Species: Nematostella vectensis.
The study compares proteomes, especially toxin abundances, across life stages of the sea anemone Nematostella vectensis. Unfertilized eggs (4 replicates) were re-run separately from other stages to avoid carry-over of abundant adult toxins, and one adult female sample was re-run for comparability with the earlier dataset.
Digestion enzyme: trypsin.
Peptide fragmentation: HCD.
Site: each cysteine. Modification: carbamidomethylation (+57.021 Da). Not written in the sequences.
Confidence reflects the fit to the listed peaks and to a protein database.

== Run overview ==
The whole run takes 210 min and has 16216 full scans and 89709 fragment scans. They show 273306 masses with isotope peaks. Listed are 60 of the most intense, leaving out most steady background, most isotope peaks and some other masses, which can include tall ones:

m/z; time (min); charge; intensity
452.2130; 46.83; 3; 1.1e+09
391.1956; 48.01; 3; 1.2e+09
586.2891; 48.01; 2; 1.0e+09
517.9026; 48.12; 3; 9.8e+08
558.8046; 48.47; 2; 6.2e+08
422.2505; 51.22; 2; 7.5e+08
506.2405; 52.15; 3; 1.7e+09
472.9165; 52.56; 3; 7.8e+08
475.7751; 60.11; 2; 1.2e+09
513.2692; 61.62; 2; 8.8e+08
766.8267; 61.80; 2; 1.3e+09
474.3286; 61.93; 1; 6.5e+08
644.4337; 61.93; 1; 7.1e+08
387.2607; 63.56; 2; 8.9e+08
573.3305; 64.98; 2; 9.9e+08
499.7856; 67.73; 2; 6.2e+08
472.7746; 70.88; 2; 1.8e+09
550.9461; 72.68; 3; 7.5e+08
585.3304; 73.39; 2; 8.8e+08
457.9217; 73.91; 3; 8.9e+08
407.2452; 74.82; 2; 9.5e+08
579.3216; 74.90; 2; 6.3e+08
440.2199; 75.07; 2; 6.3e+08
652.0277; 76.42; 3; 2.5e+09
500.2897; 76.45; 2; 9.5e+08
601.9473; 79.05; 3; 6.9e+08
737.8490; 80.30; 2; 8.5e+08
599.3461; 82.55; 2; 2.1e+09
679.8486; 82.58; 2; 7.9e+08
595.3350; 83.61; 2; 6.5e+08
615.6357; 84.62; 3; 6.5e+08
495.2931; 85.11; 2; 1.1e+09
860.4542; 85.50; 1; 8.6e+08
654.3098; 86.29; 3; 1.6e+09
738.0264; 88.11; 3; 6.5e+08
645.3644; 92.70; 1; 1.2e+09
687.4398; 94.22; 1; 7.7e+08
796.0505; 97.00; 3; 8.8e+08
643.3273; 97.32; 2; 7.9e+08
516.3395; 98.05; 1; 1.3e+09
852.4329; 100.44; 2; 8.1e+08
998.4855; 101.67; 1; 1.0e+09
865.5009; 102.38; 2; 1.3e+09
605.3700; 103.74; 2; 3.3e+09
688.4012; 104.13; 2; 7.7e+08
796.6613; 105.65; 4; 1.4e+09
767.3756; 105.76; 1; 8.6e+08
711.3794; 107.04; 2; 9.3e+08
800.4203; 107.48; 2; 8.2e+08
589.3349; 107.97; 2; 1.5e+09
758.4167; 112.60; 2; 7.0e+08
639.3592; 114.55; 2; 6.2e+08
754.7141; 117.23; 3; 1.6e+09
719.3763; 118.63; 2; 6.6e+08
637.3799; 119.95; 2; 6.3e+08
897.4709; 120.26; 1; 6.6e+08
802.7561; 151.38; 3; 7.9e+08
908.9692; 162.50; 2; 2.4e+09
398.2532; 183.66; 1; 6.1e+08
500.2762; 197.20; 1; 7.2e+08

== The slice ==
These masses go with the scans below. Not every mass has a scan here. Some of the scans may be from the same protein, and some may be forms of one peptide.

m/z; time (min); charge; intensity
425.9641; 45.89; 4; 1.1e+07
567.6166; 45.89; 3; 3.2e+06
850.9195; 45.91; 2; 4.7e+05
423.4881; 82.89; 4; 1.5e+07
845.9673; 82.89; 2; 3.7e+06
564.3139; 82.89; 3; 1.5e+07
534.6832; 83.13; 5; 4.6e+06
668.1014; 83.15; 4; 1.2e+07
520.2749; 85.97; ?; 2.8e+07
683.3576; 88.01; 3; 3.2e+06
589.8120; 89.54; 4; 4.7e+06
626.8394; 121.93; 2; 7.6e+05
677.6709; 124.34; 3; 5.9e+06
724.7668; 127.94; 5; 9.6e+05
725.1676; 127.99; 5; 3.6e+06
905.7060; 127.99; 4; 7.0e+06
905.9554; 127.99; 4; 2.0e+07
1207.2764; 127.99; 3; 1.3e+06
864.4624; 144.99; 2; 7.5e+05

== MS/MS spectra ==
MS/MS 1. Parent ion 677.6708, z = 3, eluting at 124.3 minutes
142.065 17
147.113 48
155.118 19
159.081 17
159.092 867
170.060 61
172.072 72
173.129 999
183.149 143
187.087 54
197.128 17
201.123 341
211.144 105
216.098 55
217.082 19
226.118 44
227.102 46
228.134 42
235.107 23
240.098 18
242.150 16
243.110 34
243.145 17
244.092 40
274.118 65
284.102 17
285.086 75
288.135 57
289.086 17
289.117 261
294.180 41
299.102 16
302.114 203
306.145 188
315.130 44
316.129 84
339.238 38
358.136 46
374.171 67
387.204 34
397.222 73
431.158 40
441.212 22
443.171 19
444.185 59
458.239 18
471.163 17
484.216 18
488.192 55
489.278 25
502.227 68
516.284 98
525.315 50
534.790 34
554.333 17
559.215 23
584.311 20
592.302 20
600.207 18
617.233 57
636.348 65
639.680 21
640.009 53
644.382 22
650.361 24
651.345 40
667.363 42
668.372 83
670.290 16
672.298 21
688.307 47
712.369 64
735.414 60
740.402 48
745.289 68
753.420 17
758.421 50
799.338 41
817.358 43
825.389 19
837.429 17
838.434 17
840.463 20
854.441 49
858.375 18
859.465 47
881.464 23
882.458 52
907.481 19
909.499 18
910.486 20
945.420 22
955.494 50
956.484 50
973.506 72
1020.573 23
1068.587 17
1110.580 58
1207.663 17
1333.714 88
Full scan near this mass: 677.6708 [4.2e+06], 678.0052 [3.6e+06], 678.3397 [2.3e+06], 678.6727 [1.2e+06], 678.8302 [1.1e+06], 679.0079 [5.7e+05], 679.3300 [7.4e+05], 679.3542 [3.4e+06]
Best candidate: TVWDWEQLNTNKPIWT
Probability: 0.99
Fragment annotation:
- Imm-W, 159.09
- a2, 173.13
- PI-CO internal, 183.15
- b2, 201.12
- PI internal, 211.14
- NT internal, 216.10
- LN internal, 228.13
- QL internal, 242.15
- NK internal, 243.15
- WD-CO internal, 274.12
- y2-H2O, 288.14
- WD internal, 302.11
- y2, 306.15
- WE internal, 316.13
- KPI internal, 339.24
- b3, 387.20
- PIW internal, 397.22
- DWE internal, 431.16
- WEQ internal, 444.19
- NTNK internal, 458.24
- b4-H2O, 484.22
- WDW internal, 488.19
- b4, 502.23
- y4, 516.28
- KPIW internal, 525.32
- y9-H2O^2, 534.79
- DWEQ internal, 559.22
- WDWE internal, 617.23
- y5, 644.38
- b5-H2O, 670.29
- b5, 688.31
- y6-H2O, 740.40
- y6, 758.42
- b6-H2O, 799.34
- b6, 817.36
- b14-H2O^2, 854.44
- y7, 859.47
- b7, 945.42
- y8-H2O, 955.49
- b15^2, 956.48
- y8, 973.51
- y9-H2O, 1068.59

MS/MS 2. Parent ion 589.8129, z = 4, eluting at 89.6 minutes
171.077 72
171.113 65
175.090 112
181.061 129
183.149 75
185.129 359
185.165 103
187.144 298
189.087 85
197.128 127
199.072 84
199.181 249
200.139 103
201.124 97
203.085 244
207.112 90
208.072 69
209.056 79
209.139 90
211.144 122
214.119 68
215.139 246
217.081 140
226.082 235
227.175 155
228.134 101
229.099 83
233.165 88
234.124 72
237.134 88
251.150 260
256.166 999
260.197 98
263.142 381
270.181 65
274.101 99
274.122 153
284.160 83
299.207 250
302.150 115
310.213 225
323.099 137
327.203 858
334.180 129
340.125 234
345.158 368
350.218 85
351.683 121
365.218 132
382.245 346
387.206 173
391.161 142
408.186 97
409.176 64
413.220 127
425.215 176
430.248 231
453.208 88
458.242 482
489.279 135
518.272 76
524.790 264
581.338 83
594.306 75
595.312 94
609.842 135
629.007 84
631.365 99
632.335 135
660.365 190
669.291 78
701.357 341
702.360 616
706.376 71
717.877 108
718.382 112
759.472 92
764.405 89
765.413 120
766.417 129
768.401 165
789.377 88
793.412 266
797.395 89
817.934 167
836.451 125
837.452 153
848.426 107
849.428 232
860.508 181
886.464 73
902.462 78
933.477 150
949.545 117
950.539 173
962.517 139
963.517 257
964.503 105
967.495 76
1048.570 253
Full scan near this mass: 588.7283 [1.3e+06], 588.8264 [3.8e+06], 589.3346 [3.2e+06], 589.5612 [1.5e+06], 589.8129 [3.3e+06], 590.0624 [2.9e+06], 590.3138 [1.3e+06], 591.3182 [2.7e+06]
Best candidate: ENNILHVTDTGIGMTKEELIK as its M+1 isotope
Probability: 0.99
Fragment annotation:
- y3^2, 187.14
- b2-H2O, 226.08
- y2, 260.20
- b3-H2O, 340.13
- b4-H2O, 453.21
- y9^2, 524.79
- y11^2, 609.84
- y17^3, 629.01
- y5, 631.37
- y12^2, 660.37
- y13^2, 717.88
- y13^2 isotope, 718.38
- y14^2, 768.40
- y15^2, 817.93
- y7, 860.51
- y16^2, 886.46
- y9, 1048.57

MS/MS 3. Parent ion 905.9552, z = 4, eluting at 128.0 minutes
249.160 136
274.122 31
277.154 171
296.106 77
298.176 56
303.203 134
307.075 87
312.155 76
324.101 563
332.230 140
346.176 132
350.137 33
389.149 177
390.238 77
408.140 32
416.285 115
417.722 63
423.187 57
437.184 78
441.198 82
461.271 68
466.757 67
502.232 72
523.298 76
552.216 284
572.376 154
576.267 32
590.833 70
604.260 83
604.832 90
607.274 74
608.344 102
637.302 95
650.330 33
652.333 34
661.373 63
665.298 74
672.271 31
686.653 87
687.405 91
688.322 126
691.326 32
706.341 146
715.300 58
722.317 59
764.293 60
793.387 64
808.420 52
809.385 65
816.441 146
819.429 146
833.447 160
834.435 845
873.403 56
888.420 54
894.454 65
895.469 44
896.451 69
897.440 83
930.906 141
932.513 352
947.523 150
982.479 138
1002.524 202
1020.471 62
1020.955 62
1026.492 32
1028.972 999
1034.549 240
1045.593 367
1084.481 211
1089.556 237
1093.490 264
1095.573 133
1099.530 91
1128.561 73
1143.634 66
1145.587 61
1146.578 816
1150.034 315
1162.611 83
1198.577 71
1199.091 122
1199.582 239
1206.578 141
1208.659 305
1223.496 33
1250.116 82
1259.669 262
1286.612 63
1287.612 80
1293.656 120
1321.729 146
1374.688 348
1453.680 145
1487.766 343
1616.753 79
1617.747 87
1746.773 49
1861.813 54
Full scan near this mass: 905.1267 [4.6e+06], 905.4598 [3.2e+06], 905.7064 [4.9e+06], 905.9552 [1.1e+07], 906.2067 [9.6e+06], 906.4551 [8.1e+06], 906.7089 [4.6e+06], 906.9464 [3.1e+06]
Best candidate: LLKEGYEVLYLIEPVDEYCMQSLPEFEGKK as its M+1 isotope
Probability: 0.99
Fragment annotation:
- LY-CO internal, 249.16
- LY internal, 277.15
- YC-CO internal, 296.11
- SLP internal, 298.18
- PVD internal, 312.16
- YC internal, 324.10
- y3, 332.23
- EGY internal, 350.14
- LYL internal, 390.24
- DEY internal, 408.14
- y7^2, 417.72
- EPVD internal, 441.20
- y4, 461.27
- b8^2, 466.76
- b9^2, 523.30
- PVDEY internal, 604.26
- b10^2, 604.83
- y5, 608.34
- b11^2, 661.37
- PVDEYC internal, 764.29
- b7, 833.45
- y7, 834.44
- y14^2, 873.40
- y15^2, 930.91
- b8, 932.51
- y8, 947.52
- b17^2, 1002.52
- y17-NH3^2, 1020.47
- y17^2, 1028.97
- y9, 1034.55
- b9, 1045.59
- y18-H2O^2, 1084.48
- y18^2, 1093.49
- y10-NH3, 1145.59
- y19^2, 1150.03
- y10, 1162.61
- y20^2, 1206.58
- b10, 1208.66
- y11, 1293.66
- b11, 1321.73
- y12, 1453.68
- y13, 1616.75
- y13 isotope, 1617.75

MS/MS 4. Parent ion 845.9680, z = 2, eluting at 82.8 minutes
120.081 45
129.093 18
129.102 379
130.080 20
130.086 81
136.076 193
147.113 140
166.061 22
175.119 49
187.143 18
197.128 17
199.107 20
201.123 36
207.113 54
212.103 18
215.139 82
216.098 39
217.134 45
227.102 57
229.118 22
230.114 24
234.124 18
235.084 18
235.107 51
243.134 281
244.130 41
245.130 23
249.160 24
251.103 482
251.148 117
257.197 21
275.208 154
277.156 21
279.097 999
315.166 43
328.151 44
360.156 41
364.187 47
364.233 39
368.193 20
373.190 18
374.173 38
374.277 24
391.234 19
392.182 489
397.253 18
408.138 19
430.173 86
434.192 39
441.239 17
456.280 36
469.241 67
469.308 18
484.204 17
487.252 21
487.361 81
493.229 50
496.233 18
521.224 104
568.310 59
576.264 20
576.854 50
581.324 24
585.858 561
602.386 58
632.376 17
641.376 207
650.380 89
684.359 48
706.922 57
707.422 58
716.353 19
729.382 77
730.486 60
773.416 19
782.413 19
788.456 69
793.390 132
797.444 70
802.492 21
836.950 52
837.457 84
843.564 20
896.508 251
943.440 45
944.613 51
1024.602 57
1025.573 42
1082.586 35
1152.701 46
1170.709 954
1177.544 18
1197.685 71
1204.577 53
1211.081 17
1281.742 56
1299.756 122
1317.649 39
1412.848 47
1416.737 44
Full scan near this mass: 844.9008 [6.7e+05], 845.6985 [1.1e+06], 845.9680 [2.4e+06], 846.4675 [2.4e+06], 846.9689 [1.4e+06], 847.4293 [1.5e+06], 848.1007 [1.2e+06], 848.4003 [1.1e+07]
Best candidate: DYLEPETIKDLVKK
Probability: 0.99
Fragment annotation:
- y1-H2O, 129.10
- y1-NH3, 130.09
- Imm-Y, 136.08
- y1, 147.11
- TI-CO internal, 187.14
- TI-H2O internal, 197.13
- EP-CO internal, 199.11
- DL-CO internal, 201.12
- TI internal, 215.14
- EP internal, 227.10
- DL internal, 229.12
- LE internal, 243.13
- KD internal, 244.13
- YL-CO internal, 249.16
- a2, 251.10
- y2-H2O, 257.20
- y2, 275.21
- YL internal, 277.16
- b2, 279.10
- PET internal, 328.15
- a3, 364.19
- b3-H2O, 374.17
- y3, 374.28
- b3, 392.18
- KDLV internal, 456.28
- y4, 487.36
- a4, 493.23
- b4, 521.22
- y10-H2O^2, 576.85
- y10^2, 585.86
- y5, 602.39
- y11-H2O^2, 641.38
- y11^2, 650.38
- PETIKD internal, 684.36
- y12^2, 706.92
- y12^2 isotope, 707.42
- y6, 730.49
- y13^2, 788.46
- precursor-NH3^2, 837.46
- y7, 843.56
- b8-H2O, 943.44
- y8, 944.61
- y10-H2O, 1152.70
- y10, 1170.71
- b10, 1204.58
- y11-H2O, 1281.74
- y11, 1299.76
- b11, 1317.65
- y12, 1412.85
- b12, 1416.74

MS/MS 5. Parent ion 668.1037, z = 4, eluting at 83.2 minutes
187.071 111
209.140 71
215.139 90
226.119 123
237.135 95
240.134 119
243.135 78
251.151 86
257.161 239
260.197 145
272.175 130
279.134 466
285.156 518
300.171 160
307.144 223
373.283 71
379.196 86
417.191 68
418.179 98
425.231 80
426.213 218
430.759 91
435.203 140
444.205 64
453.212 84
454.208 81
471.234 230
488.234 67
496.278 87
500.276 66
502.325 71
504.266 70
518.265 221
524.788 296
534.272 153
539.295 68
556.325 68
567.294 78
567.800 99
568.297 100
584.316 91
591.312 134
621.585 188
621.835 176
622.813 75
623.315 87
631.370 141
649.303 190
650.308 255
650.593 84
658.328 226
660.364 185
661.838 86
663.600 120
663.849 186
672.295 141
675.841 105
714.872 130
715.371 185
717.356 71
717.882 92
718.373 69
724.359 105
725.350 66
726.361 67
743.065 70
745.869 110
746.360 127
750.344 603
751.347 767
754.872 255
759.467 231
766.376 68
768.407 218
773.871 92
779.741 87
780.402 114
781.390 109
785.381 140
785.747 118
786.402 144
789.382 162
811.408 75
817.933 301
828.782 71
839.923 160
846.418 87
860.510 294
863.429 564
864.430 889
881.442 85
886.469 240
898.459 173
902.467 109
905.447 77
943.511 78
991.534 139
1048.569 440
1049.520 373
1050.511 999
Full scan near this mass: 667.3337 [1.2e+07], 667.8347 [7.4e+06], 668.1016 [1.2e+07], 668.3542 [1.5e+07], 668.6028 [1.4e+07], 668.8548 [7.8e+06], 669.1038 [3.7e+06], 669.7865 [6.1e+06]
Best candidate: ADKENNILHVTDTGIGMTKEELIK
Probability: 0.99
Fragment annotation:
- b2, 187.07
- y2, 260.20
- y3, 373.28
- y7^2, 430.76
- b4, 444.21
- HVTD internal, 453.21
- TKEE internal, 488.23
- y8^2, 496.28
- KEEL internal, 500.28
- y4, 502.33
- b9^2, 518.27
- y9^2, 524.79
- b10^2, 567.80
- b10^2 isotope, 568.30
- y16^3, 591.31
- y22^4, 621.59
- y22^4 isotope, 621.84
- y5, 631.37
- y12^2, 660.36
- precursor-H2O^4, 663.60
- precursor-NH3^4, 663.85
- b6, 672.30
- b12^2, 675.84
- b13-H2O^2, 717.36
- y13^2, 717.88
- b13^2, 726.36
- b14-H2O^2, 745.87
- b14-NH3^2, 746.36
- b14^2, 754.87
- y6, 759.47
- b21^3, 766.38
- y14^2, 768.41
- b7, 785.38
- y21^3, 785.75
- b15^2, 811.41
- y15^2, 817.93
- b16^2, 839.92
- y7, 860.51
- b8-NH3, 881.44
- y16^2, 886.47
- b8, 898.46
- b17^2, 905.45
- y9, 1048.57

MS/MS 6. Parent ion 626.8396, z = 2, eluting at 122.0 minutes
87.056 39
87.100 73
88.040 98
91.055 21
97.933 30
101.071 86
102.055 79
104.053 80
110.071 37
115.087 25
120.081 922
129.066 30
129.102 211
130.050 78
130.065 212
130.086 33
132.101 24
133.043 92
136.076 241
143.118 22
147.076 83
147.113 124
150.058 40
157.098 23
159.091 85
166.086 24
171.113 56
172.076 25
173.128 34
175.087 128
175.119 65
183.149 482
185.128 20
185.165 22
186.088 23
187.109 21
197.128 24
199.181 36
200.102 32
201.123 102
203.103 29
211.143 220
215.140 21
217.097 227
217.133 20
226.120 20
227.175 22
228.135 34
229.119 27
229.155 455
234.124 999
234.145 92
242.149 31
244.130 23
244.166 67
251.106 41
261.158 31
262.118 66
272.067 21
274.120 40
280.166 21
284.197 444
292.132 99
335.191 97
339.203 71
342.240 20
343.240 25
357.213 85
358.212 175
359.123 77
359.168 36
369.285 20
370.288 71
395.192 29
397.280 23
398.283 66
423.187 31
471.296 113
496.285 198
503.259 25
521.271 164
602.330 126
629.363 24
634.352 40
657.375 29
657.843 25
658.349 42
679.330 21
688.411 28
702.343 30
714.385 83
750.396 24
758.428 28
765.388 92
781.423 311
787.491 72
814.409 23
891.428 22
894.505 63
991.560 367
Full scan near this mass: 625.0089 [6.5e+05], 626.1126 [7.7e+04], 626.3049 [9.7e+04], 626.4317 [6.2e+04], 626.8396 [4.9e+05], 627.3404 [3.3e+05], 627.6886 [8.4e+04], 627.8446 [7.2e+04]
Best candidate: NFPIFLWTSK
Probability: 0.99
Fragment annotation:
- a1, 87.06
- Imm-F, 120.08
- y1-H2O, 129.10
- y1-NH3, 130.09
- y1, 147.11
- Imm-W, 159.09
- a2, 234.12
- y2, 234.15
- b2, 262.12
- y3, 335.19
- FPI internal, 358.21
- b3, 359.17
- PIFL internal, 471.30
- y8^2, 496.29
- y4-H2O, 503.26
- y4, 521.27
- y5, 634.35
- PIFLW internal, 657.38
- PIFLWT internal, 758.43
- y6, 781.42
- y7, 894.51
- y8, 991.56

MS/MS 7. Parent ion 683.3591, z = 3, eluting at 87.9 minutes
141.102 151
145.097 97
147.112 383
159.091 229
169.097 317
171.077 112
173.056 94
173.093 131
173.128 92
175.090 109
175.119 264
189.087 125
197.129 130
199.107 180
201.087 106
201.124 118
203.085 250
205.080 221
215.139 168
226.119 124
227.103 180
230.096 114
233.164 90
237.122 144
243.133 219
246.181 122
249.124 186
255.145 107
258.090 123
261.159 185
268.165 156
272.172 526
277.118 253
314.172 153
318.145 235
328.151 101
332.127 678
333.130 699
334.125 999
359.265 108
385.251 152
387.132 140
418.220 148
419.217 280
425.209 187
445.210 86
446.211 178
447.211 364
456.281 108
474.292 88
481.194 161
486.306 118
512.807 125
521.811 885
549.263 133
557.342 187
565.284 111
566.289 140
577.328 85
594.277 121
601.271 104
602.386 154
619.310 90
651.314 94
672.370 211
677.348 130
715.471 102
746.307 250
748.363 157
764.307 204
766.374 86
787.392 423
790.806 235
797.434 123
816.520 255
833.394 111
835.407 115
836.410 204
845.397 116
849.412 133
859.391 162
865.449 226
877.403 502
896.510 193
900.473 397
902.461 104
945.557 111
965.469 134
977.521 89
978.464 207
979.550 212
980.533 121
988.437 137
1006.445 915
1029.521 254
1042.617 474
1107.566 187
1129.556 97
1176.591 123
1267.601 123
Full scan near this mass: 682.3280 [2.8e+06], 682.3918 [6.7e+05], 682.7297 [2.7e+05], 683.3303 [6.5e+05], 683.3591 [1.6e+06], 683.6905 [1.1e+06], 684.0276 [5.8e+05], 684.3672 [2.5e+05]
Best candidate: EEARDYLEPETIKDLVK
Probability: 0.99
Fragment annotation:
- y1, 147.11
- y2, 246.18
- PET internal, 328.15
- y3, 359.27
- y4-H2O, 456.28
- y4, 474.29
- y9-H2O^2, 512.81
- y9^2, 521.81
- y10-H2O^2, 577.33
- y5, 602.39
- precursor-H2O^3, 677.35
- y6, 715.47
- b6-H2O, 746.31
- y7, 816.52
- b14^2, 845.40
- a7, 849.41
- b7-H2O, 859.39
- b7, 877.40
- y8, 945.56
- b8-H2O, 988.44
- b8, 1006.45
- y9, 1042.62

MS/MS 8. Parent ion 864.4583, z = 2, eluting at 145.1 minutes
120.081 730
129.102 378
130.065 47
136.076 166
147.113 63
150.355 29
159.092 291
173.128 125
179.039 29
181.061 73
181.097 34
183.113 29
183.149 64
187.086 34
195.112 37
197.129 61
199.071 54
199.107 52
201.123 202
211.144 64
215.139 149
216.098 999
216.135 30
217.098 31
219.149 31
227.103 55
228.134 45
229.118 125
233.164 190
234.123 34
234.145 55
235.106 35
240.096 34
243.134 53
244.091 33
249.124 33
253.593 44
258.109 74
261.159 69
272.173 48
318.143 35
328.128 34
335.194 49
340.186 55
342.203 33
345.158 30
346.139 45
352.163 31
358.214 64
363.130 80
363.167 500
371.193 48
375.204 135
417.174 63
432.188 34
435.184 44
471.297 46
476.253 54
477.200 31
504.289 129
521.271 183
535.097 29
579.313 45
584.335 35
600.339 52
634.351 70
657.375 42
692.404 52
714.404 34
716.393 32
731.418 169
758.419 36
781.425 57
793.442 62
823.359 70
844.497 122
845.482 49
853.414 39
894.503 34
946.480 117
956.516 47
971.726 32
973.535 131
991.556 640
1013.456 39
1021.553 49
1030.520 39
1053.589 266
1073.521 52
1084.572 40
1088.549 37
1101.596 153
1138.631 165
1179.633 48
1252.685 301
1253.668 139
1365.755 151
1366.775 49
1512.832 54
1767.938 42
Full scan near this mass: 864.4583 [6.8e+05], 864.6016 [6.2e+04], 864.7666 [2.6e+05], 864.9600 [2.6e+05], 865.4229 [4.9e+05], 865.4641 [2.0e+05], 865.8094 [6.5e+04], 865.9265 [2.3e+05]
Against scan 6, this peptide measures about 475.24 Da heavier. The peaks in common include that scan's y1, y2, y3, y4, y5, y6, y7 and y8.
Best candidate: SQFINFPIFLWTSK
Probability: 0.99
Fragment annotation:
- Imm-F, 120.08
- y1-H2O, 129.10
- y1, 147.11
- Imm-W, 159.09
- PI-CO internal, 183.15
- b2-NH3, 199.07
- PI internal, 211.14
- b2, 216.10
- y2-H2O, 216.14
- IN internal, 228.13
- FI-CO internal, 233.16
- y2, 234.15
- FI internal, 261.16
- y3, 335.19
- b3-H2O, 345.16
- b3-NH3, 346.14
- FPI internal, 358.21
- b3, 363.17
- FIN internal, 375.20
- PIFL internal, 471.30
- b4, 476.25
- y4, 521.27
- y5, 634.35
- PIFLW internal, 657.38
- PIFLWT internal, 758.42
- y6, 781.43
- y7, 894.50
- y8-H2O, 973.54
- y8, 991.56
- y9, 1138.63
- y10, 1252.69
- y11, 1365.76
- y12, 1512.83

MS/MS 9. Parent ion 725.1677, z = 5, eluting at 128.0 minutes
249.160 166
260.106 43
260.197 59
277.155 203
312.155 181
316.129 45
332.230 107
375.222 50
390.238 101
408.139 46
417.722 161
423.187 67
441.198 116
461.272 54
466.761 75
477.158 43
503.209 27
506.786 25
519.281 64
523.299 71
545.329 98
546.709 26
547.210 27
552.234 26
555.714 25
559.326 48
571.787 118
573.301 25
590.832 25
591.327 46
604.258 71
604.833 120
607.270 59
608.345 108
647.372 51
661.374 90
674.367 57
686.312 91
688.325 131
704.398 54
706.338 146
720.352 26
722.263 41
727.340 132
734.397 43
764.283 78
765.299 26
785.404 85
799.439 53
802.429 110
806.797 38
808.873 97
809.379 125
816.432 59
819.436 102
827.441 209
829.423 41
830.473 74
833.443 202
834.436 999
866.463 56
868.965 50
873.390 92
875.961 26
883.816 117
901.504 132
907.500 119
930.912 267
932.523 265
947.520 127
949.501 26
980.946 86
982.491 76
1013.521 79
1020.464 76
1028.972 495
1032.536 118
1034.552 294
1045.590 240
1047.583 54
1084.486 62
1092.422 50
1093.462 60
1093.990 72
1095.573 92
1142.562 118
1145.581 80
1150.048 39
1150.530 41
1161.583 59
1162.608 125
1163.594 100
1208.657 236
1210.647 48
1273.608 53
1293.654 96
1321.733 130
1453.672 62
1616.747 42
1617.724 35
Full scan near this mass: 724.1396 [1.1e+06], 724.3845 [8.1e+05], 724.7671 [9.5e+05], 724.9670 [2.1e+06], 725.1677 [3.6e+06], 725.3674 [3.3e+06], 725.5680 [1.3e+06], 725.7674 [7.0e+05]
Best candidate: LLKEGYEVLYLIEPVDEYCMQSLPEFEGKK as its M+2 isotope
Probability: 0.99
Fragment annotation:
- LY-CO internal, 249.16
- MQ internal, 260.11
- LY internal, 277.16
- PVD internal, 312.16
- y3, 332.23
- LYL internal, 390.24
- DEY internal, 408.14
- y7^2, 417.72
- EPVD internal, 441.20
- y4, 461.27
- b8^2, 466.76
- YLIE internal, 519.28
- b9^2, 523.30
- y10-NH3^2, 573.30
- PVDEY internal, 604.26
- b10^2, 604.83
- y5, 608.35
- b11^2, 661.37
- y17^3, 686.31
- PEFEGK internal, 688.33
- b6, 704.40
- y6-NH3, 720.35
- y12^2, 727.34
- y13^2, 808.87
- y13^2 isotope, 809.38
- y7-H2O, 816.43
- b7, 833.44
- y7, 834.44
- y14^2, 873.39
- y15^2, 930.91
- y8, 947.52
- y17-NH3^2, 1020.46
- y17^2, 1028.97
- y9, 1034.55
- b9, 1045.59
- y18-H2O^2, 1084.49
- y10-NH3, 1145.58
- y19^2, 1150.05
- y10, 1162.61
- b10, 1208.66
- y11, 1293.65
- b11, 1321.73
- y12, 1453.67
- y13, 1616.75

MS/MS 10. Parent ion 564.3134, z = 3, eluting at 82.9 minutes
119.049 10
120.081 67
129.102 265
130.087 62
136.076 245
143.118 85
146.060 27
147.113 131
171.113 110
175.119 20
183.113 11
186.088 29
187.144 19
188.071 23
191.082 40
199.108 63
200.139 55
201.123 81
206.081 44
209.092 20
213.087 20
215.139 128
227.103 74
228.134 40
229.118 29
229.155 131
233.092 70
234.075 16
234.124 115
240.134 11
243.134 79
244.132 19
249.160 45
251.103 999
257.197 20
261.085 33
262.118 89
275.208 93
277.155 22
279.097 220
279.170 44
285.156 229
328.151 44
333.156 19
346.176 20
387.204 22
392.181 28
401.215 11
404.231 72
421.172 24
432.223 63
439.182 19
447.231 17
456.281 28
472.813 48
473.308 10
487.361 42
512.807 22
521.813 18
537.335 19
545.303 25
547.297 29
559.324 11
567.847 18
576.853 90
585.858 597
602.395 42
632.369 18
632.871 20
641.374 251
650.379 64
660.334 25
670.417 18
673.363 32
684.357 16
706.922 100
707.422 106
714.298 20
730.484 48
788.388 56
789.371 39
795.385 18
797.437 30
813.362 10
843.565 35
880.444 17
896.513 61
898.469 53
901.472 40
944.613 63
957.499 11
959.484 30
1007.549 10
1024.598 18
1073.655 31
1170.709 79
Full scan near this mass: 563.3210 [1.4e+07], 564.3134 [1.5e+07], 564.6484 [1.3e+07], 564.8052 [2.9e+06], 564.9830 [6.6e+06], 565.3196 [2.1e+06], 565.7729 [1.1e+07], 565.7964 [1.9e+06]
The same neutral mass as scan 4, in a different charge state and at about the same time. Shared peaks include scan 4's y4, y6, y7, y8, y10, y10^2, y11^2 and y12^2.
Best candidate: DYLEPETIKDLVKK
Probability: 0.99
Fragment annotation:
- y1-H2O, 129.10
- y1-NH3, 130.09
- Imm-Y, 136.08
- y1, 147.11
- TI-CO internal, 187.14
- EP-CO internal, 199.11
- DL-CO internal, 201.12
- EP-H2O internal, 209.09
- TI internal, 215.14
- EP internal, 227.10
- DL internal, 229.12
- LE internal, 243.13
- YL-CO internal, 249.16
- a2, 251.10
- y2-H2O, 257.20
- b2-H2O, 261.09
- y2, 275.21
- YL internal, 277.16
- b2, 279.10
- PET internal, 328.15
- b3, 392.18
- KDLV internal, 456.28
- y8^2, 472.81
- y4, 487.36
- y9^2, 537.34
- y10-H2O^2, 576.85
- y10^2, 585.86
- y11-H2O^2, 641.37
- y11^2, 650.38
- PETIKD internal, 684.36
- y12^2, 706.92
- y12^2 isotope, 707.42
- y6, 730.48
- y7, 843.57
- y8, 944.61
- y9, 1073.66
- y10, 1170.71

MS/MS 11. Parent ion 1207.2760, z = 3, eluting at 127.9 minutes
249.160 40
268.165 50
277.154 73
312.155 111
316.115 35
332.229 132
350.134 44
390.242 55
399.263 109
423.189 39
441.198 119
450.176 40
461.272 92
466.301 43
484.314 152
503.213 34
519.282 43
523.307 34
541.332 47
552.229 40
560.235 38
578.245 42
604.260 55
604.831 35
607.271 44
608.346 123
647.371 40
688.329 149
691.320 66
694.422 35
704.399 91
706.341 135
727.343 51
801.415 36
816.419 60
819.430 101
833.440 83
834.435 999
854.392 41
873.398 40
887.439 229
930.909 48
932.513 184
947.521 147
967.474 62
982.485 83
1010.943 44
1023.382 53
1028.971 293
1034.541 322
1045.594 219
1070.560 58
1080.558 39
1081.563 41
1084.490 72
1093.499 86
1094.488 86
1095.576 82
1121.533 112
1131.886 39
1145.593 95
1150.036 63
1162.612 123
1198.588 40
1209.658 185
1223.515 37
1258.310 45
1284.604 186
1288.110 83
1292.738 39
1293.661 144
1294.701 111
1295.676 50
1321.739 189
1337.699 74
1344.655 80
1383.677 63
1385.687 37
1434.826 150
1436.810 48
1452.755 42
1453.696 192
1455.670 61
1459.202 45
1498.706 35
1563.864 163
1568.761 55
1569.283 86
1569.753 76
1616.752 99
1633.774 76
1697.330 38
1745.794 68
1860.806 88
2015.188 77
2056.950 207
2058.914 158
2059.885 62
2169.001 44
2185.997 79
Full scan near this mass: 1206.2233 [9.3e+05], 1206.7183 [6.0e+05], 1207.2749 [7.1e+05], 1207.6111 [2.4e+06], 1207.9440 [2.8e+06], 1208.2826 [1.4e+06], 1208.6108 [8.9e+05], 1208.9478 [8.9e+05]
Best candidate: LLKEGYEVLYLIEPVDEYCMQSLPEFEGKK
Probability: 0.99
Fragment annotation:
- LY-CO internal, 249.16
- LY internal, 277.15
- PVD internal, 312.16
- y3, 332.23
- EGY internal, 350.13
- LYL internal, 390.24
- EPVD internal, 441.20
- y4, 461.27
- b4-H2O, 466.30
- b4, 484.31
- PEFE internal, 503.21
- YLIE internal, 519.28
- b9^2, 523.31
- b5, 541.33
- PEFEG internal, 560.24
- PVDEY internal, 604.26
- b10^2, 604.83
- y5, 608.35
- PEFEGK internal, 688.33
- b6, 704.40
- y12^2, 727.34
- b7-NH3, 816.42
- b7, 833.44
- y7, 834.44
- y14^2, 873.40
- y15^2, 930.91
- b8, 932.51
- y8, 947.52
- y17^2, 1028.97
- y9, 1034.54
- b9, 1045.59
- y18-H2O^2, 1084.49
- y18^2, 1093.50
- y28^3, 1131.89
- y10-NH3, 1145.59
- y19^2, 1150.04
- y10, 1162.61
- b21-H2O^2, 1284.60
- y21^2, 1288.11
- y11, 1293.66
- b11, 1321.74
- y22^2, 1344.66
- y23-NH3^2, 1385.69
- b12, 1434.83
- y12, 1453.70
- b13, 1563.86
- y26^2, 1568.76
- y13, 1616.75
- y28^2, 1697.33
- y14, 1745.79
- y15, 1860.81
- y17, 2056.95
- y18, 2186.00

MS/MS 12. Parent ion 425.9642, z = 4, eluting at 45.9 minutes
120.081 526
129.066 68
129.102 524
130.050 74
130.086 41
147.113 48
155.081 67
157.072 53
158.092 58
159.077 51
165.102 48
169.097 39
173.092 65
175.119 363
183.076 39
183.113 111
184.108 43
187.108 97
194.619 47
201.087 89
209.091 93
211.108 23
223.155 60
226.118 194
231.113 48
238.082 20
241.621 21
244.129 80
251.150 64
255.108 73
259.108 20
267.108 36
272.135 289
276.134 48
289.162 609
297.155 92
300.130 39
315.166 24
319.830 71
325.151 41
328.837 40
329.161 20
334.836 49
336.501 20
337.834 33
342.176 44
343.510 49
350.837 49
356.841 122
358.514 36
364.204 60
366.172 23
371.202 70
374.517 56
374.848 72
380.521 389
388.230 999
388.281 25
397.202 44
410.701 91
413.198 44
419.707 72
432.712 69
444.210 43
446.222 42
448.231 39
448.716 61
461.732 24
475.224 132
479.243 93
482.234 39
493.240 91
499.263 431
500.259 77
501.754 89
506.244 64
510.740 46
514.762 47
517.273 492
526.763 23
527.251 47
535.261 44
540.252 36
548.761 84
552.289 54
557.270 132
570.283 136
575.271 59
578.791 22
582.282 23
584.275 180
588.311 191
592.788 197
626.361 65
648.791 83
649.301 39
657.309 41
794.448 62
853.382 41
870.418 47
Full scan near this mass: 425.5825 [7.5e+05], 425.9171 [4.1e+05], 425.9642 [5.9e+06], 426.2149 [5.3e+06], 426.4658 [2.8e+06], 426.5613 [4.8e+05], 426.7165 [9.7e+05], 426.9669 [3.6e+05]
Best candidate: DKAEKHEFQAEVNR
Probability: 0.98
Fragment annotation:
- Imm-F, 120.08
- y1-NH3, 158.09
- AE-CO internal, 173.09
- y1, 175.12
- AE-H2O internal, 183.08
- y3^2, 194.62
- AE internal, 201.09
- b2-H2O, 226.12
- b2, 244.13
- HE internal, 267.11
- y2-NH3, 272.14
- FQ internal, 276.13
- y2, 289.16
- b3-H2O, 297.16
- b3, 315.17
- b8^3, 329.16
- y3-NH3, 371.20
- y3, 388.23
- b7-H2O^2, 410.70
- b7^2, 419.71
- b4, 444.21
- b8^2, 493.24
- y4-H2O, 499.26
- y4, 517.27
- b9-NH3^2, 548.76
- b9^2, 557.27
- b10-NH3^2, 584.28
- y5, 588.31
- b10^2, 592.79
- b11-NH3^2, 648.79
- b11^2, 657.31

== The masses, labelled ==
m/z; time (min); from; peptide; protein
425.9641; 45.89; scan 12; DKAEKHEFQAEVNR; Histidine kinase/HSP90-like ATPase domain-containing protein (A7RT97)
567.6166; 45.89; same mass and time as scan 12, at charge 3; DKAEKHEFQAEVNR; Histidine kinase/HSP90-like ATPase domain-containing protein (A7RT97)
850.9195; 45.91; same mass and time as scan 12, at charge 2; DKAEKHEFQAEVNR; Histidine kinase/HSP90-like ATPase domain-containing protein (A7RT97)
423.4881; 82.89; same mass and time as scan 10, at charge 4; DYLEPETIKDLVKK; Histidine kinase/HSP90-like ATPase domain-containing protein (A7RT97)
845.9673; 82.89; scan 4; DYLEPETIKDLVKK; Histidine kinase/HSP90-like ATPase domain-containing protein (A7RT97)
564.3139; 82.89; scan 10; DYLEPETIKDLVKK; Histidine kinase/HSP90-like ATPase domain-containing protein (A7RT97)
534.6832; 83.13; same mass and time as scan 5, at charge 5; ADKENNILHVTDTGIGMTKEELIK; Histidine kinase/HSP90-like ATPase domain-containing protein (A7RT97)
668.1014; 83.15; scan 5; ADKENNILHVTDTGIGMTKEELIK; Histidine kinase/HSP90-like ATPase domain-containing protein (A7RT97)
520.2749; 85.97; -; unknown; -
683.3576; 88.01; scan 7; EEARDYLEPETIKDLVK; Histidine kinase/HSP90-like ATPase domain-containing protein (A7RT97)
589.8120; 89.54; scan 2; ENNILHVTDTGIGMTKEELIK as its M+1 isotope; Histidine kinase/HSP90-like ATPase domain-containing protein (A7RT97)
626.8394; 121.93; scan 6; NFPIFLWTSK; Histidine kinase/HSP90-like ATPase domain-containing protein (A7RT97)
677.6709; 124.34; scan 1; TVWDWEQLNTNKPIWT; Histidine kinase/HSP90-like ATPase domain-containing protein (A7RT97)
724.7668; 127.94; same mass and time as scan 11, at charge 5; LLKEGYEVLYLIEPVDEYCMQSLPEFEGKK; Histidine kinase/HSP90-like ATPase domain-containing protein (A7RT97)
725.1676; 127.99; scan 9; LLKEGYEVLYLIEPVDEYCMQSLPEFEGKK as its M+2 isotope; Histidine kinase/HSP90-like ATPase domain-containing protein (A7RT97)
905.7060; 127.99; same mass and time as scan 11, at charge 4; LLKEGYEVLYLIEPVDEYCMQSLPEFEGKK; Histidine kinase/HSP90-like ATPase domain-containing protein (A7RT97)
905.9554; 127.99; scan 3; LLKEGYEVLYLIEPVDEYCMQSLPEFEGKK as its M+1 isotope; Histidine kinase/HSP90-like ATPase domain-containing protein (A7RT97)
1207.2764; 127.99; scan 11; LLKEGYEVLYLIEPVDEYCMQSLPEFEGKK; Histidine kinase/HSP90-like ATPase domain-containing protein (A7RT97)
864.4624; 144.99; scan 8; SQFINFPIFLWTSK; Histidine kinase/HSP90-like ATPase domain-containing protein (A7RT97)

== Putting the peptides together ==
- Scans 1, 2, 3, 4, 5, 6, 7, 8, 9, 10, 11 and 12: 9 peptides of Histidine kinase/HSP90-like ATPase domain-containing protein (NEMVEDRAFT_v1g181671, A7RT97). These scans cover residues 74-87, 141-164, 255-272, 274-287, 346-361 and 574-603 of its 847 residues.